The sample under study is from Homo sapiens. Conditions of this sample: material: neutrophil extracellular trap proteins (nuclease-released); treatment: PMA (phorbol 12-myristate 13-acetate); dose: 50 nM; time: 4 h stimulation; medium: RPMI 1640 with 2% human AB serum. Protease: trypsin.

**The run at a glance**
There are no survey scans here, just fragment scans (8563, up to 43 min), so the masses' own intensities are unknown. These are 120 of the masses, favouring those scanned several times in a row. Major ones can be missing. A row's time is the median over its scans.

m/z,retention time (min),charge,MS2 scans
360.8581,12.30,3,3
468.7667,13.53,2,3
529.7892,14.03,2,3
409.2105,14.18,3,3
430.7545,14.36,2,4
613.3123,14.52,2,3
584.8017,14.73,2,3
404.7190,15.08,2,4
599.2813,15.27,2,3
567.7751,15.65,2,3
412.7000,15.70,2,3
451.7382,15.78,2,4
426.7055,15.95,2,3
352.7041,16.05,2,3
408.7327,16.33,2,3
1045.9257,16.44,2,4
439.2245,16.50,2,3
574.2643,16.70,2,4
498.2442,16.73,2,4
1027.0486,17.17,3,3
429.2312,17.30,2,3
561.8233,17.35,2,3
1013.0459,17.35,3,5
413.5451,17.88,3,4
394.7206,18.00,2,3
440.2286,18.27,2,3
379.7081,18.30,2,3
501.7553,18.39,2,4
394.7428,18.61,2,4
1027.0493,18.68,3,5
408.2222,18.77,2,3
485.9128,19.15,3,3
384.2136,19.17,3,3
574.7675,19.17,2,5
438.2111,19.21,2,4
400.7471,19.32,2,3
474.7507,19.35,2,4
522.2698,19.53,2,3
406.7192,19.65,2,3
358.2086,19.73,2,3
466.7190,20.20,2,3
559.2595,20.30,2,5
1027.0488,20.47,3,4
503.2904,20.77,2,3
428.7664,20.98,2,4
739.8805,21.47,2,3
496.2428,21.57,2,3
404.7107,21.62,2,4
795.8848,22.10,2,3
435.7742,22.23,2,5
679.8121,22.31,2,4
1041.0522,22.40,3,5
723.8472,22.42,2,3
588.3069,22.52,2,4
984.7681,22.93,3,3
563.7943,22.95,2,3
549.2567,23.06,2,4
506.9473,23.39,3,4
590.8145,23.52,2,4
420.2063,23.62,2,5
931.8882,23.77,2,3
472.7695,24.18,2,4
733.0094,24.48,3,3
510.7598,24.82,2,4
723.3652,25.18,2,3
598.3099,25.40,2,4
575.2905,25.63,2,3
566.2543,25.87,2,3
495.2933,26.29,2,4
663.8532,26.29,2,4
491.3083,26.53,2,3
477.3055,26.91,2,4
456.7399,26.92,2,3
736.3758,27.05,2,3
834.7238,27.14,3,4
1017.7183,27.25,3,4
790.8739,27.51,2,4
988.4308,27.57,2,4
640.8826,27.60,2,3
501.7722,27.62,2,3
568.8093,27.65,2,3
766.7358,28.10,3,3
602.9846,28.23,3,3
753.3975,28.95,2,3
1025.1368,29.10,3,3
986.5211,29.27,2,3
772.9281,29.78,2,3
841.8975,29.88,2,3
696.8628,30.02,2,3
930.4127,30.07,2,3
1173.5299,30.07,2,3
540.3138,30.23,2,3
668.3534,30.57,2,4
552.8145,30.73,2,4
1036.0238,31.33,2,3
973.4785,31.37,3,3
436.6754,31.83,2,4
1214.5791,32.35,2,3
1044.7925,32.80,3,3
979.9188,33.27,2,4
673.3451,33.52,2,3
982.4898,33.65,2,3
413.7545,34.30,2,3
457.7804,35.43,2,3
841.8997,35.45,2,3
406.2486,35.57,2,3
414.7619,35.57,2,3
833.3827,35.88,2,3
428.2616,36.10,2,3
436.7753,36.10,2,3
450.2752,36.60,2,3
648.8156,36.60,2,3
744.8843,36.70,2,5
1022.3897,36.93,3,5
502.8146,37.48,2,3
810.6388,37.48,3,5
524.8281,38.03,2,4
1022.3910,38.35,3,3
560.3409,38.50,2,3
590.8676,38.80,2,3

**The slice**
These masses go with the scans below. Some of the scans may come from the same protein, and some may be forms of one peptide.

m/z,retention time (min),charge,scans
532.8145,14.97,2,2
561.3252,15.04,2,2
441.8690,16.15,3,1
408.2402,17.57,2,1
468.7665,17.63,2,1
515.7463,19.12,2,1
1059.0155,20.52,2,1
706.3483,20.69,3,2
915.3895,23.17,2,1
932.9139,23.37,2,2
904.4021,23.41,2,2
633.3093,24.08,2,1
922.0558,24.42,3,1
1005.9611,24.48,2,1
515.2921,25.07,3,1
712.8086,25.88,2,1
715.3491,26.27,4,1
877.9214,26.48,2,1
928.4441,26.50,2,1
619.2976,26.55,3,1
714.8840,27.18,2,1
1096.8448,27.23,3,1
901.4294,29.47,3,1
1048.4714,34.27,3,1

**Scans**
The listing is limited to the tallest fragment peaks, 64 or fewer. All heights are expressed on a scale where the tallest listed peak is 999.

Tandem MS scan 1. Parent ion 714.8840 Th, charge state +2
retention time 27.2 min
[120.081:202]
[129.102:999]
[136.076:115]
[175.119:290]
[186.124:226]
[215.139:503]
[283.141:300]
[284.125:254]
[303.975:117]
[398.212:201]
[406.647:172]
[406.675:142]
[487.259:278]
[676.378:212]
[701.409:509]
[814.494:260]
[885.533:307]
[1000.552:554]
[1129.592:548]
Assigned peaks:
175.119: y1 +R
701.409: y5
814.494: y6 +I
885.533: y7 +A
1000.552: y8 +D
1129.592: y9 +E
283.141: b3-NH3
186.124: int. GK
Likeliest peptide: NGKEDAIWNLLR (0.99)

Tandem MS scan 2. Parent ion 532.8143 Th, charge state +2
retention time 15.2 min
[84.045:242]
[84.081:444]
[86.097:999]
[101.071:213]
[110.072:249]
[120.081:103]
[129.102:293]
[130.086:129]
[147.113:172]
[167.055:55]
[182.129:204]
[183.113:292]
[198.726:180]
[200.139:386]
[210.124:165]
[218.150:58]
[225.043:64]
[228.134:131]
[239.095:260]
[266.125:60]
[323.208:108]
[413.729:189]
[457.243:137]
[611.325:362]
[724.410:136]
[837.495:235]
Assigned peaks:
147.113: y1 +K
218.150: y2 +A
611.325: y5 +HQQ
724.410: y6 +L
837.495: y7 +L
228.134: b2 +QV
129.102: y1-H2O
130.086: y1-NH3
457.243: y4-NH3
210.124: b2-H2O
323.208: b3-H2O
101.071: a1
200.139: a2
266.125: int. HQ
84.045: Q-NH3 immonium
84.081: K-NH3 immonium
86.097: L/I immonium
110.072: H immonium
Likeliest peptide: QVLLHQQAK (0.99)

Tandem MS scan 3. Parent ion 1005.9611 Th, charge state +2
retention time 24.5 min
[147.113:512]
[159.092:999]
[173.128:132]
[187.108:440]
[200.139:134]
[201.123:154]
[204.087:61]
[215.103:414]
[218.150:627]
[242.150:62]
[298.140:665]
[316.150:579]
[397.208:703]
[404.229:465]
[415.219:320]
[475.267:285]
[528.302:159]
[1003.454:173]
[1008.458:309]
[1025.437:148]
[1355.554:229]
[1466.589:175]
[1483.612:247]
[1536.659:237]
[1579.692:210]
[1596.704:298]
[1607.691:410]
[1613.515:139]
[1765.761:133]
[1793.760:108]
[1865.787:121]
Assigned peaks:
147.113: y1 +K
218.150: y2 +A
404.229: y3 +W
475.267: y4 +A
1003.454: y9
1355.554: y12 +NTD[+21.9819]
1483.612: y13 +Q
1596.704: y14 +L
215.103: b2 +DV
316.150: b3 +T
415.219: b4 +V
528.302: b5 +L
1008.458: b9
1536.659: b14
1607.691: b15 +A
1793.760: b16 +W
200.139: y2-H2O
201.123: y2-NH3
1466.589: y13-NH3
298.140: b3-H2O
397.208: b4-H2O
187.108: a2
1579.692: a15
242.150: int. LQ
159.092: W immonium
Likeliest peptide: DVTVLQNTDGNNNEAWAK with a sodium ion in place of a proton (+21.982 Da); the site is not settled (0.90)

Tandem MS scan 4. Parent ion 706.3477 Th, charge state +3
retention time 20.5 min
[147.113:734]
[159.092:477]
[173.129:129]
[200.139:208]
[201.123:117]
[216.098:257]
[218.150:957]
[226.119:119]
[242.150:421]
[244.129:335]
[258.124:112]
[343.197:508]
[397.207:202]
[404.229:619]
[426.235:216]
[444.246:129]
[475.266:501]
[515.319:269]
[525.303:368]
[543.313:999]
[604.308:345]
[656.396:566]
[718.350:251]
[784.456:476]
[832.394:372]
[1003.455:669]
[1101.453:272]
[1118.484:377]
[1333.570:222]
Relative to scan 3, this peptide measures about 106.11 Da heavier. The peaks in common include that scan's y1, y2, y3, y4 and y9.
Assigned peaks:
147.113: y1 +K
218.150: y2 +A
404.229: y3 +W
475.266: y4 +A
604.308: y5 +E
718.350: y6 +N
832.394: y7 +N
1003.455: y9 +GN
1118.484: y10 +D
1333.570: y12 +NT
244.129: b2 +KD
343.197: b3 +V
444.246: b4 +T
543.313: b5 +V
656.396: b6 +L
784.456: b7 +Q
200.139: y2-H2O
201.123: y2-NH3
1101.453: y10-NH3
226.119: b2-H2O
426.235: b4-H2O
525.303: b5-H2O
515.319: a5
216.098: int. NT
242.150: int. LQ
258.124: int. AW
159.092: W immonium
Likeliest peptide: KDVTVLQNTDGNNNEAWAK (0.99)

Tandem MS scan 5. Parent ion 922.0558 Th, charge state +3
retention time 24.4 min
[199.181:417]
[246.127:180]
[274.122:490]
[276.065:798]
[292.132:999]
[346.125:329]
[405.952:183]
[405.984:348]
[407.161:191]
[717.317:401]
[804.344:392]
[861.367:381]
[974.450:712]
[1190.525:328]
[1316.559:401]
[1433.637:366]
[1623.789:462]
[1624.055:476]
Assigned peaks:
292.132: y2 +C[+57.0215]I
407.161: y3 +D
717.317: b5
804.344: b6 +S
861.367: b7 +G
974.450: b8 +L
1190.525: b10 +SE
1433.637: b13 +GSV
274.122: y2-H2O
1316.559: b12-H2O
276.065: int. DC[+57.0215]
346.125: int. TED
Likeliest peptide: KC[+57.0215]NQWSGLSEGSVTC[+57.0215]SSASTTEDC[+57.0215]I (0.90)

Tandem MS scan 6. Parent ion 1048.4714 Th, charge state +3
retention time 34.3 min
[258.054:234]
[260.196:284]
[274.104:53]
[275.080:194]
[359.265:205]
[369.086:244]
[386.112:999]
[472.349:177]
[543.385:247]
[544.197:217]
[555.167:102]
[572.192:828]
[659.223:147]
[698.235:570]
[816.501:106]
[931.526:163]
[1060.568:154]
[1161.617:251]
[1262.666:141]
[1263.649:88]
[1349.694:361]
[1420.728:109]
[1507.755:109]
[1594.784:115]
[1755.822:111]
Assigned peaks:
260.196: y2 +LK
359.265: y3 +V
472.349: y4 +L
543.385: y5 +A
816.501: y7 +C[+57.0215]I
931.526: y8 +D
1060.568: y9 +E
1161.617: y10 +T
1262.666: y11 +T
1349.694: y12 +S
1420.728: y13 +A
1507.755: y14 +S
1594.784: y15 +S
275.080: b2 +C[+57.0215]N
386.112: b3 +Q[-17.0265]
572.192: b4 +W
659.223: b5 +S
258.054: b2-NH3
369.086: b3-NH3
555.167: b4-NH3
698.235: b6-H2O
544.197: a4
274.104: int. SEG
Likeliest peptide: C[+57.0215]NQ[-17.0265]WSGLSEGSVTC[+57.0215]SSASTTEDC[+57.0215]IALVLK (0.40); alternatively C[+57.0215]N[-17.0265]QWSGLSEGSVTC[+57.0215]SSASTTEDC[+57.0215]IALVLK (0.35)

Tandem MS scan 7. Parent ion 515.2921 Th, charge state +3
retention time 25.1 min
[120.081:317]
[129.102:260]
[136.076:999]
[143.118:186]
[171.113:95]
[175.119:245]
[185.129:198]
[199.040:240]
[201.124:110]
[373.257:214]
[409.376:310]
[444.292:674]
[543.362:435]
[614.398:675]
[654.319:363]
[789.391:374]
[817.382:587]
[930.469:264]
Assigned peaks:
175.119: y1 +R
373.257: y3 +VV
444.292: y4 +A
543.362: y5 +V
614.398: y6 +A
654.319: b6
817.382: b7 +Y
930.469: b8 +L
789.391: a7
143.118: int. AV-CO
171.113: int. AV
185.129: int. LA
136.076: Y immonium
Likeliest peptide: DRPVEGYLAVAVVR (0.99)

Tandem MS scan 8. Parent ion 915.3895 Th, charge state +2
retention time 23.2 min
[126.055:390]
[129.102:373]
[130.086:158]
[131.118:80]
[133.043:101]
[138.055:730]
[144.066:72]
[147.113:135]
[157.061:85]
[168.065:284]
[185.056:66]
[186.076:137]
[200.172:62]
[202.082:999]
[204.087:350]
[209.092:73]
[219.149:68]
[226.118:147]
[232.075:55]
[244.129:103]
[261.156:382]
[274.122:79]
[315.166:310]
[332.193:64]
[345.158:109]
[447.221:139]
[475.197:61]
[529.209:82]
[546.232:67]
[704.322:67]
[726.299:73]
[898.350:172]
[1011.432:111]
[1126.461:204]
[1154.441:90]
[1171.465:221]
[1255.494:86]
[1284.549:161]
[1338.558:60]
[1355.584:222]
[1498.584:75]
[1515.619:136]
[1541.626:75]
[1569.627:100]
Assigned peaks:
147.113: y1 +K
261.156: y2 +N
447.221: y4 +GE
704.322: y6 +EQ
898.350: y8 +GD[+21.9819]
1011.432: y9 +I
1171.465: y10 +C[+57.0215]
1284.549: y11 +L
1355.584: y12 +A
1515.619: y13 +C[+57.0215]
202.082: b2 +SN
315.166: b3 +L
475.197: b4 +C[+57.0215]
546.232: b5 +A
1126.461: b10
1255.494: b11 +E
1569.627: b14 +QGE
129.102: y1-H2O
130.086: y1-NH3
244.129: y2-NH3
1154.441: y10-NH3
1338.558: y12-NH3
1498.584: y13-NH3
185.056: b2-NH3
529.209: b5-NH3
1541.626: a14
232.075: int. C[+57.0215]A
274.122: int. LC[+57.0215]
345.158: int. LC[+57.0215]A
133.043: C(cam) immonium
Likeliest peptide: SNLC[+57.0215]ALC[+57.0215]IGDEQGENK with a sodium ion in place of a proton (+21.982 Da) (unlocalised) (0.90)

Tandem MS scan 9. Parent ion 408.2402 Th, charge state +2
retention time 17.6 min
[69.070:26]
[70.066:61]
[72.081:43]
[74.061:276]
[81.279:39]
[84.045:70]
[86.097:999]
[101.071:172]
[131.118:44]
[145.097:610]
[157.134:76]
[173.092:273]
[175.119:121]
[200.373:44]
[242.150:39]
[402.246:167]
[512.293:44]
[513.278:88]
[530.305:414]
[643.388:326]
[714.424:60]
Assigned peaks:
175.119: y1 +R
402.246: y3 +NL
530.305: y4 +Q
643.388: y5 +I
714.424: y6 +A
173.092: b2 +TA
512.293: y4-H2O
513.278: y4-NH3
74.061: a1
145.097: a2
242.150: int. IQ
84.045: Q-NH3 immonium
86.097: L/I immonium
101.071: Q immonium
Likeliest peptide: TAIQNLR (0.50); alternatively TALQNLR (0.50)

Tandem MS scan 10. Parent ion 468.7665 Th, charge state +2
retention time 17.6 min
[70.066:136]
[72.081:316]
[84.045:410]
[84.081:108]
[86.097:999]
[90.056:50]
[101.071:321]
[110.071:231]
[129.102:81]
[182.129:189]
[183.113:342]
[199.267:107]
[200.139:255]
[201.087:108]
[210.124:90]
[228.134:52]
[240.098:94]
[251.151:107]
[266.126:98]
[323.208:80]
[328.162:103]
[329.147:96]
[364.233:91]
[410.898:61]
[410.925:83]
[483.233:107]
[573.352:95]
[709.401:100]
Against scan 2, this peptide measures about 128.10 Da lighter. The peaks in common include that scan's b2. Shifted by that mass: scan 2's y2 to 90.056 (y1 here), y5 to 483.233 (y4 here), y7 to 709.401 (y6 here).
Assigned peaks:
90.056: y1 +A
483.233: y4 +HQQ
709.401: y6 +LL
228.134: b2 +QV
201.087: y2-NH3
328.162: y3-H2O
329.147: y3-NH3
210.124: b2-H2O
323.208: b3-H2O
573.352: b5-H2O
101.071: a1
200.139: a2
251.151: int. LH
266.126: int. HQ
364.233: int. LLH
72.081: V immonium
84.045: Q-NH3 immonium
86.097: L/I immonium
110.071: H immonium
Likeliest peptide: QVLLHQQA (0.55)

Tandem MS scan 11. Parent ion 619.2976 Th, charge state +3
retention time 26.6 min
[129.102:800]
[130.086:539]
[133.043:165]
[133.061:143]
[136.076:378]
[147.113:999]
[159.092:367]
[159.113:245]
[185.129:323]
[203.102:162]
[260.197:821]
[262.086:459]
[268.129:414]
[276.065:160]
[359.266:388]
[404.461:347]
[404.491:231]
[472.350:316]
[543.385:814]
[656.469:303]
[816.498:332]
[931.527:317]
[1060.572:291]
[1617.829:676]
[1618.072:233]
Assigned peaks:
147.113: y1 +K
260.197: y2 +L
359.266: y3 +V
472.350: y4 +L
543.385: y5 +A
656.469: y6 +I
816.498: y7 +C[+57.0215]
931.527: y8 +D
1060.572: y9 +E
262.086: b2 +TC[+57.0215]
129.102: y1-H2O
130.086: y1-NH3
185.129: int. IA
203.102: int. TT
276.065: int. DC[+57.0215]
133.043: C(cam) immonium
Likeliest peptide: TC[+57.0215]SSASTTEDC[+57.0215]IALVLK (0.99)

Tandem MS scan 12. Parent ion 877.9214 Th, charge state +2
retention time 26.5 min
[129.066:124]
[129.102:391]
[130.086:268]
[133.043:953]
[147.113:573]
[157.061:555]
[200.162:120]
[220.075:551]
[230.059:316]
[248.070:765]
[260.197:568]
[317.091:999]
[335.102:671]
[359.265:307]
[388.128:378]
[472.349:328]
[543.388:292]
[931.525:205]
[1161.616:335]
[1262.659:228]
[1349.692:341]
Relative to scan 11, the neutral mass is about 101.04 Da lighter. The peaks in common include that scan's y1, y2, y3, y4, y5 and y8.
Assigned peaks:
147.113: y1 +K
260.197: y2 +L
359.265: y3 +V
472.349: y4 +L
543.388: y5 +A
931.525: y8 +DC[+57.0215]I
1161.616: y10 +TE
1262.659: y11 +T
1349.692: y12 +S
248.070: b2 +C[+57.0215]S
335.102: b3 +S
129.102: y1-H2O
130.086: y1-NH3
230.059: b2-H2O
317.091: b3-H2O
388.128: b4-H2O
133.043: a1
220.075: a2
Likeliest peptide: C[+57.0215]SSASTTEDC[+57.0215]IALVLK (0.99)

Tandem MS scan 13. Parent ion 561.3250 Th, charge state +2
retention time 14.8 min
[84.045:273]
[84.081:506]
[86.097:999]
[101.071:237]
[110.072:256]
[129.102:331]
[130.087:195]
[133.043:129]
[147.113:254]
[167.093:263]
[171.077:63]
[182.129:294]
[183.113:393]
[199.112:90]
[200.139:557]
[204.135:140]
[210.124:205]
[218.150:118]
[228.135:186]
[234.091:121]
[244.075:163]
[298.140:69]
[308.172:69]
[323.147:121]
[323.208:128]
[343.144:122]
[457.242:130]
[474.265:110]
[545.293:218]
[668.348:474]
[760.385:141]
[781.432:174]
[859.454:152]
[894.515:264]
Compared with scan 2, the neutral mass is about 57.02 Da heavier. The peaks in common include that scan's b2, y1 and y2. Moved by the same mass: that scan's y5 to 668.348, y6 to 781.432, y7 to 894.515.
Assigned peaks:
147.113: y1 +K
218.150: y2 +A
474.265: y4 +QQ
668.348: y5 +H[+57.0215]
781.432: y6 +L
894.515: y7 +L
228.135: b2 +QV
129.102: y1-H2O
130.087: y1-NH3
457.242: y4-NH3
210.124: b2-H2O
323.208: b3-H2O
101.071: a1
200.139: a2
308.172: int. LH[+57.0215]
323.147: int. H[+57.0215]Q
84.045: Q-NH3 immonium
84.081: K-NH3 immonium
86.097: L/I immonium
110.072: H immonium
Likeliest peptide: QVLLH[+57.0215]QQAK (0.90)

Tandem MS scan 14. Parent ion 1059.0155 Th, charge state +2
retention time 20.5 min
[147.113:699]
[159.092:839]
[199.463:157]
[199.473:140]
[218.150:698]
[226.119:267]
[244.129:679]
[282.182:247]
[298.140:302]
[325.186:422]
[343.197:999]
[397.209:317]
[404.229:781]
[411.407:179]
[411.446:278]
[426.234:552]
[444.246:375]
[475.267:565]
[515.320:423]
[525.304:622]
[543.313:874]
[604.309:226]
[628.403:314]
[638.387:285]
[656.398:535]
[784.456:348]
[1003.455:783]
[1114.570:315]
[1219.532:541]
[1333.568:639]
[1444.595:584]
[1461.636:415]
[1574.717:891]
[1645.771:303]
The same neutral mass as scan 4, at another charge and at about the same time. The peaks in common include that scan's b7, y1, y2, y3, y4, y5, y9 and y12.
Assigned peaks:
147.113: y1 +K
218.150: y2 +A
404.229: y3 +W
475.267: y4 +A
604.309: y5 +E
1003.455: y9
1219.532: y11 +TD
1333.568: y12 +N
1461.636: y13 +Q
1574.717: y14 +L
244.129: b2 +KD
343.197: b3 +V
444.246: b4 +T
543.313: b5 +V
656.398: b6 +L
784.456: b7 +Q
1114.570: b10 +NTD
1444.595: y13-NH3
226.119: b2-H2O
325.186: b3-H2O
426.234: b4-H2O
525.304: b5-H2O
638.387: b6-H2O
515.320: a5
628.403: a6
159.092: W immonium
Likeliest peptide: KDVTVLQNTDGNNNEAWAK (0.98)

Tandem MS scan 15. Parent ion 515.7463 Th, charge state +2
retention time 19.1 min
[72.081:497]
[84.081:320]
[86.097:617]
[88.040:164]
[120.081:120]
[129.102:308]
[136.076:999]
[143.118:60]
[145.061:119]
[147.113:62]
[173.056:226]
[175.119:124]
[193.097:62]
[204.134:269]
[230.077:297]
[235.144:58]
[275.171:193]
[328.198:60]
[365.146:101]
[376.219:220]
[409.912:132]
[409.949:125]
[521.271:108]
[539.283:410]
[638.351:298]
Assigned peaks:
147.113: y1 +K
204.134: y2 +G
275.171: y3 +A
376.219: y4 +T
539.283: y5 +Y
638.351: y6 +V
173.056: b2 +DG
230.077: b3 +G
129.102: y1-H2O
521.271: y5-H2O
88.040: a1
145.061: a2
72.081: V immonium
84.081: K-NH3 immonium
136.076: Y immonium
Likeliest peptide: DGGYVYTAGK (0.99)

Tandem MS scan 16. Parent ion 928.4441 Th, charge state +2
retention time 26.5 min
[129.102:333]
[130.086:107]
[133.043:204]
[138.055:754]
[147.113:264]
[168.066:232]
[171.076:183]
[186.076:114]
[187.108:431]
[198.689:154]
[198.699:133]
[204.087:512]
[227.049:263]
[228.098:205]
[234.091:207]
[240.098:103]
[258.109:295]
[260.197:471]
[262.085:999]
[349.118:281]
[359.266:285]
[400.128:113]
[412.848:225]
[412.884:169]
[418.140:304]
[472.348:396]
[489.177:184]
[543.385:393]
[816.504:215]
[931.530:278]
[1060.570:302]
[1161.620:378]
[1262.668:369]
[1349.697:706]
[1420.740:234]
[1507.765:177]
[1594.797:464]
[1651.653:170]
Same neutral mass as scan 11, in a different charge state and at about the same time. Shared peaks include scan 11's y1, y2, y3, y4, y5, y7, y8 and y9.
Assigned peaks:
147.113: y1 +K
260.197: y2 +L
359.266: y3 +V
472.348: y4 +L
543.385: y5 +A
816.504: y7 +C[+57.0215]I
931.530: y8 +D
1060.570: y9 +E
1161.620: y10 +T
1262.668: y11 +T
1349.697: y12 +S
1420.740: y13 +A
1507.765: y14 +S
1594.797: y15 +S
262.085: b2 +TC[+57.0215]
349.118: b3 +S
129.102: y1-H2O
130.086: y1-NH3
418.140: b4-H2O
489.177: b5-H2O
234.091: a2
133.043: C(cam) immonium
Likeliest peptide: TC[+57.0215]SSASTTEDC[+57.0215]IALVLK (0.99)

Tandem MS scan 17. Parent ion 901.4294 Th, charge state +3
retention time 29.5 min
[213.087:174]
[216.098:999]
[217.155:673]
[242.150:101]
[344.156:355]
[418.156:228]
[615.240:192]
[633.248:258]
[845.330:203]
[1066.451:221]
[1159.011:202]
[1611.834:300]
Assigned peaks:
217.155: y2 +VV
216.098: b2 +SQ
344.156: b3 +Q
633.248: b6 +SSD
845.330: b8 +PD
1066.451: b19^2
615.240: b6-H2O
213.087: int. DP
242.150: int. AVA
418.156: int. QSSD
Likeliest peptide: SQQSSDPDPNC[+57.0215]VDRPVEGYLAVAVV (0.90)

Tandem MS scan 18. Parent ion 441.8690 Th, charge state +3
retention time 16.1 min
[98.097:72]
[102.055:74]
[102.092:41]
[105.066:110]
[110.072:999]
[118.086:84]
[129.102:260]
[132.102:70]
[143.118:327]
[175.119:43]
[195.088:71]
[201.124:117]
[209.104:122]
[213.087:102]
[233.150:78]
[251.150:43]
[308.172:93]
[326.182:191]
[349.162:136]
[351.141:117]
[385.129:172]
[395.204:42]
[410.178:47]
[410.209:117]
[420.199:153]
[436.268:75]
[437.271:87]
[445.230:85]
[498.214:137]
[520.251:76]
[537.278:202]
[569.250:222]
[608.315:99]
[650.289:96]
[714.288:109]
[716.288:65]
Assigned peaks:
118.086: y1 +V
326.182: y3 +HA
537.278: y5 +PN
608.315: y6 +A
385.129: b3 +SC[+57.0215]H
498.214: b4 +L
569.250: b5 +A
716.288: b6 +M[+15.9949]
308.172: y3-H2O
520.251: y5-NH3
209.104: int. HA
251.150: int. HL
349.162: int. PNH
420.199: int. APNH
110.072: H immonium
Likeliest peptide: SC[+57.0215]HLAM[+15.9949]APNHAV (0.99)

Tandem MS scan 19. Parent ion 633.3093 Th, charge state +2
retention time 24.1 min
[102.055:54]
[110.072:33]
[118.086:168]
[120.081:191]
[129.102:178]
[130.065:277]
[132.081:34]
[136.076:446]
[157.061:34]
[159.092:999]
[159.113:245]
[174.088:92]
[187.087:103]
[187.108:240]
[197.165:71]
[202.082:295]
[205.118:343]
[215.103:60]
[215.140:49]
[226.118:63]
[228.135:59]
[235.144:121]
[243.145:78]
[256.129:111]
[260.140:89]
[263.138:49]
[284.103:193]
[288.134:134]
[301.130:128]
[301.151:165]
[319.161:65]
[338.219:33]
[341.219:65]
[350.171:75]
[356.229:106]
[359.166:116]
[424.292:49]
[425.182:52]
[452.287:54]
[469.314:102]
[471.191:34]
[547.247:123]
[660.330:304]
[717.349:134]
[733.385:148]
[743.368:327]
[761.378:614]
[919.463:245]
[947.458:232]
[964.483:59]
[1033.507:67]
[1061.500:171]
Assigned peaks:
118.086: y1 +V
205.118: y2 +S
319.161: y3 +N
359.166: b3 +RSD
547.247: b5 +TS
660.330: b6 +L
761.378: b7 +T
947.458: b8 +W
1061.500: b9 +N
187.108: y2-H2O
301.151: y3-H2O
743.368: b7-H2O
733.385: a7
919.463: a8
1033.507: a9
174.088: int. NS-CO
202.082: int. NS
215.140: int. LT
260.140: int. TW-CO
288.134: int. TW
301.130: int. WN
159.092: W immonium
Likeliest peptide: RSDTSLTWNSV (0.99)

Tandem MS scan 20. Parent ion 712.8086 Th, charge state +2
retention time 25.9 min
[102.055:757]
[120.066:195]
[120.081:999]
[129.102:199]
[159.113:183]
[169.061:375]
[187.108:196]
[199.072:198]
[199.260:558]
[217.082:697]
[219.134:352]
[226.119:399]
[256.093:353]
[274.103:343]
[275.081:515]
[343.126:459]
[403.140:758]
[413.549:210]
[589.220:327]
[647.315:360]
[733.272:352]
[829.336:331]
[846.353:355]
Assigned peaks:
120.066: y1 +T
219.134: y2 +V
275.081: b2 +C[+57.0215]N
403.140: b3 +Q
589.220: b4 +W
733.272: b6 +SG
846.353: b7 +L
102.055: y1-H2O
829.336: b7-NH3
159.113: int. SV-CO
187.108: int. SV
199.072: int. SE-H2O
217.082: int. SE
256.093: int. SEG-H2O
274.103: int. SEG
Likeliest peptide: C[+57.0215]NQWSGLSEGSVT (0.99)

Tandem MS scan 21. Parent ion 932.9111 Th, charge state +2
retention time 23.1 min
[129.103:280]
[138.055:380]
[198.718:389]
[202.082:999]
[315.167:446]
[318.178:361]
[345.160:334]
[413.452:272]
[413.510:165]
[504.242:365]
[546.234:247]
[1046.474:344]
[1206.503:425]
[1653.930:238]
Assigned peaks:
504.242: y4
1046.474: y9
1206.503: y10 +C[+57.0215]
202.082: b2 +SN
315.167: b3 +L
546.234: b5 +C[+57.0215]A
129.103: y1-H2O
345.160: int. LC[+57.0215]A
Likeliest peptide: SNLC[+57.0215]ALC[+57.0215]IGDEQGE[+57.0215]NK (0.30)

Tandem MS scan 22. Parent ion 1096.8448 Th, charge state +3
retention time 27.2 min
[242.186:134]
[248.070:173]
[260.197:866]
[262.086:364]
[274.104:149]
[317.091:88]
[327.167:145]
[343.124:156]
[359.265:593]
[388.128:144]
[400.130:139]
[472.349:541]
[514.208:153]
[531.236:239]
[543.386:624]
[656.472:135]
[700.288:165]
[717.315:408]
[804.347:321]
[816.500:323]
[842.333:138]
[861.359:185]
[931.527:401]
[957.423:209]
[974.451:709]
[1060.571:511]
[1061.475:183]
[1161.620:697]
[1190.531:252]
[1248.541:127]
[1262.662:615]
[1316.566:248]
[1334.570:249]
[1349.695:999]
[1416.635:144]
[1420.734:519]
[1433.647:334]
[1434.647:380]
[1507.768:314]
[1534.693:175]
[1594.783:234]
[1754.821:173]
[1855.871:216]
Compared with scan 5, the neutral mass is about 524.37 Da heavier. The peaks in common include scan 5's b5, b6, b7, b8, b10 and b13. Moved by the same mass: scan 5's y2 to 816.500 (y7 here), y3 to 931.527 (y8 here).
Assigned peaks:
260.197: y2 +LK
359.265: y3 +V
472.349: y4 +L
543.386: y5 +A
656.472: y6 +I
816.500: y7 +C[+57.0215]
931.527: y8 +D
1060.571: y9 +E
1161.620: y10 +T
1262.662: y11 +T
1349.695: y12 +S
1420.734: y13 +A
1507.768: y14 +S
1594.783: y15 +S
1754.821: y16 +C[+57.0215]
1855.871: y17 +T
531.236: b4
717.315: b5 +W
804.347: b6 +S
861.359: b7 +G
974.451: b8 +L
1061.475: b9 +S
1190.531: b10 +E
1334.570: b12 +GS
1433.647: b13 +V
1534.693: b14 +T
242.186: y2-H2O
514.208: b4-NH3
700.288: b5-NH3
957.423: b8-NH3
1316.566: b12-H2O
1416.635: b13-NH3
248.070: int. C[+57.0215]S
262.086: int. TC[+57.0215]
274.104: int. SEG
1434.647: b13 iso1
Likeliest peptide: KC[+57.0215]NQWSGLSEGSVTC[+57.0215]SSASTTEDC[+57.0215]IALVLK (0.99)

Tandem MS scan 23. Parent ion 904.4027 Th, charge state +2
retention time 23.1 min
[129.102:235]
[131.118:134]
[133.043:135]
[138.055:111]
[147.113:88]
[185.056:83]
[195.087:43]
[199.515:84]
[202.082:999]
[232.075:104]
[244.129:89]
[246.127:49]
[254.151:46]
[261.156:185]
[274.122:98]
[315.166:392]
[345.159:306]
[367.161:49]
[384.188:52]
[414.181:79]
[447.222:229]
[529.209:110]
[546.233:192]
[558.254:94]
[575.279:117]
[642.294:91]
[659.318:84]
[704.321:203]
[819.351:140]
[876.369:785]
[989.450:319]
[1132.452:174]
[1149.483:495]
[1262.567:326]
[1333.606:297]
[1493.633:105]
Compared with scan 8, this peptide measures about 21.97 Da lighter. Shared peaks include that scan's b2, b3, b5, y1, y2, y4 and y6. Shifted by that mass: scan 8's y8 to 876.369, y10 to 1149.483, y11 to 1262.567, y12 to 1333.606, y13 to 1493.633.
Assigned peaks:
147.113: y1 +K
261.156: y2 +N
447.222: y4 +GE
575.279: y5 +Q
704.321: y6 +E
876.369: y8 +GD
1149.483: y10 +C[+57.0215]I
1262.567: y11 +L
1333.606: y12 +A
1493.633: y13 +C[+57.0215]
202.082: b2 +SN
315.166: b3 +L
546.233: b5 +C[+57.0215]A
659.318: b6 +L
819.351: b7 +C[+57.0215]
989.450: b9 +IG
129.102: y1-H2O
244.129: y2-NH3
558.254: y5-NH3
1132.452: y10-NH3
185.056: b2-NH3
529.209: b5-NH3
642.294: b6-NH3
232.075: int. C[+57.0215]A
246.127: int. LC[+57.0215]-CO
274.122: int. LC[+57.0215]
345.159: int. LC[+57.0215]A
133.043: C(cam) immonium
Likeliest peptide: SNLC[+57.0215]ALC[+57.0215]IGDEQGENK (0.99)

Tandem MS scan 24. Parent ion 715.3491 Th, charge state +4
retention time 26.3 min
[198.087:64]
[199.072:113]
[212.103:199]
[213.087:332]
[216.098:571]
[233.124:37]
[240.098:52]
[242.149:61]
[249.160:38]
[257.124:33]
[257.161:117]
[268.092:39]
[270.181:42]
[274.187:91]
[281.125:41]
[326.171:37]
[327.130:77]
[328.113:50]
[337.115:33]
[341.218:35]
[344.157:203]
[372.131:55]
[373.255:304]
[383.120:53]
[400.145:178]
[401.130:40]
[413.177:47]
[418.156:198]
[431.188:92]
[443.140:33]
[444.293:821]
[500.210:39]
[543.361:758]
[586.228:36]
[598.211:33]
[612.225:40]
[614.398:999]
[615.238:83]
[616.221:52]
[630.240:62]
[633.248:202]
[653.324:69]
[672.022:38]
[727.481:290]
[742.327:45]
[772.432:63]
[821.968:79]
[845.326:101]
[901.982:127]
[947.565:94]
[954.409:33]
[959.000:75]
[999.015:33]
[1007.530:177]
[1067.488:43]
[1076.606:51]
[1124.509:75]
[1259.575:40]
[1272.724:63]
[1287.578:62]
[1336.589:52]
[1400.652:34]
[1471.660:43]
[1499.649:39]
Against scan 17, the neutral mass is about 156.10 Da heavier. The peaks in common include that scan's b2, b3, b6 and b8. Moved by the same mass: scan 17's y2 to 373.255 (y3 here).
Assigned peaks:
274.187: y2 +VR
373.255: y3 +V
444.293: y4 +A
543.361: y5 +V
614.398: y6 +A
727.481: y7 +L
947.565: y9 +GY
1076.606: y10 +E
1272.724: y12 +PV
772.432: y14^2 +DR
821.968: y15^2 +V
901.982: y16^2 +C[+57.0215]
959.000: y17^2 +N
1007.530: y18^2 +P
672.022: y18^3
216.098: b2 +SQ
344.157: b3 +Q
431.188: b4 +S
633.248: b6 +SD
845.326: b8 +PD
257.161: y2-NH3
999.015: y18-NH3^2
198.087: b2-H2O
199.072: b2-NH3
327.130: b3-NH3
413.177: b4-H2O
500.210: b5-H2O
615.238: b6-H2O
616.221: b6-NH3
212.103: int. PN
213.087: int. DP
242.149: int. AVA
257.124: int. QQ
270.181: int. VAV
326.171: int. PVE
328.113: int. DPD
341.218: int. AVAV
372.131: int. PNC[+57.0215]
418.156: int. QSSD
586.228: int. PNC[+57.0215]VD
742.327: int. PNC[+57.0215]VDR
Likeliest peptide: SQQSSDPDPNC[+57.0215]VDRPVEGYLAVAVVR (0.99)

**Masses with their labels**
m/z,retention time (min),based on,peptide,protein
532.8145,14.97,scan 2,QVLLHQQAK,LTF
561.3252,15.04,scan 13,QVLLH[+57.0215]QQAK,LTF
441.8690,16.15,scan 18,SC[+57.0215]HLAM[+15.9949]APNHAV,LTF
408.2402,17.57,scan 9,TAIQNLR (I or L uncertain),LTF
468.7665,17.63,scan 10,QVLLHQQA (uncertain),"LTF, if the peptide is right"
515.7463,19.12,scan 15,DGGYVYTAGK,LTF
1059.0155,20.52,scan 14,KDVTVLQNTDGNNNEAWAK,LTF
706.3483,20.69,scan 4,KDVTVLQNTDGNNNEAWAK,LTF
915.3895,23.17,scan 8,"SNLC[+57.0215]ALC[+57.0215]IGDEQGENK plus a sodium ion in place of a proton (+21.982 Da), site not determined",LTF
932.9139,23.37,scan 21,SNLC[+57.0215]ALC[+57.0215]IGDEQGE[+57.0215]NK (only a guess),"LTF, if the peptide is right"
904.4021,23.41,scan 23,SNLC[+57.0215]ALC[+57.0215]IGDEQGENK,LTF
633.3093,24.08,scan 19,RSDTSLTWNSV,LTF
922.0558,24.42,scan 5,KC[+57.0215]NQWSGLSEGSVTC[+57.0215]SSASTTEDC[+57.0215]I,LTF
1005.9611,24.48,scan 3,DVTVLQNTDGNNNEAWAK with a sodium ion in place of a proton (+21.982 Da); the site is not settled,LTF
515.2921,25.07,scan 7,DRPVEGYLAVAVVR,LTF
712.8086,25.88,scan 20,C[+57.0215]NQWSGLSEGSVT,LTF
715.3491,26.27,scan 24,SQQSSDPDPNC[+57.0215]VDRPVEGYLAVAVVR,LTF
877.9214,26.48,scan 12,C[+57.0215]SSASTTEDC[+57.0215]IALVLK,LTF
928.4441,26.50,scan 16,TC[+57.0215]SSASTTEDC[+57.0215]IALVLK,LTF
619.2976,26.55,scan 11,TC[+57.0215]SSASTTEDC[+57.0215]IALVLK,LTF
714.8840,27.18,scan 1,NGKEDAIWNLLR,LTF
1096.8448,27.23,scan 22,KC[+57.0215]NQWSGLSEGSVTC[+57.0215]SSASTTEDC[+57.0215]IALVLK,LTF
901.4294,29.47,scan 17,SQQSSDPDPNC[+57.0215]VDRPVEGYLAVAVV,LTF
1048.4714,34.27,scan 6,C[+57.0215]NQ[-17.0265]WSGLSEGSVTC[+57.0215]SSASTTEDC[+57.0215]IALVLK (only a guess),"LTF, if the peptide is right"

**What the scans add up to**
- Scans 1, 2, 3, 4, 5, 7, 8, 9, 11, 12, 13, 14, 15, 16, 17, 18, 19, 20, 22, 23 and 24: 17 peptides of Lactotransferrin (LTF, P02788). These scans cover residues 280-291, 345-351, 376-405, 414-423, 436-472, 520-535, 565-583, 607-618 and 630-638 of its 710 residues. Scans 6, 10 and 21 may belong here too.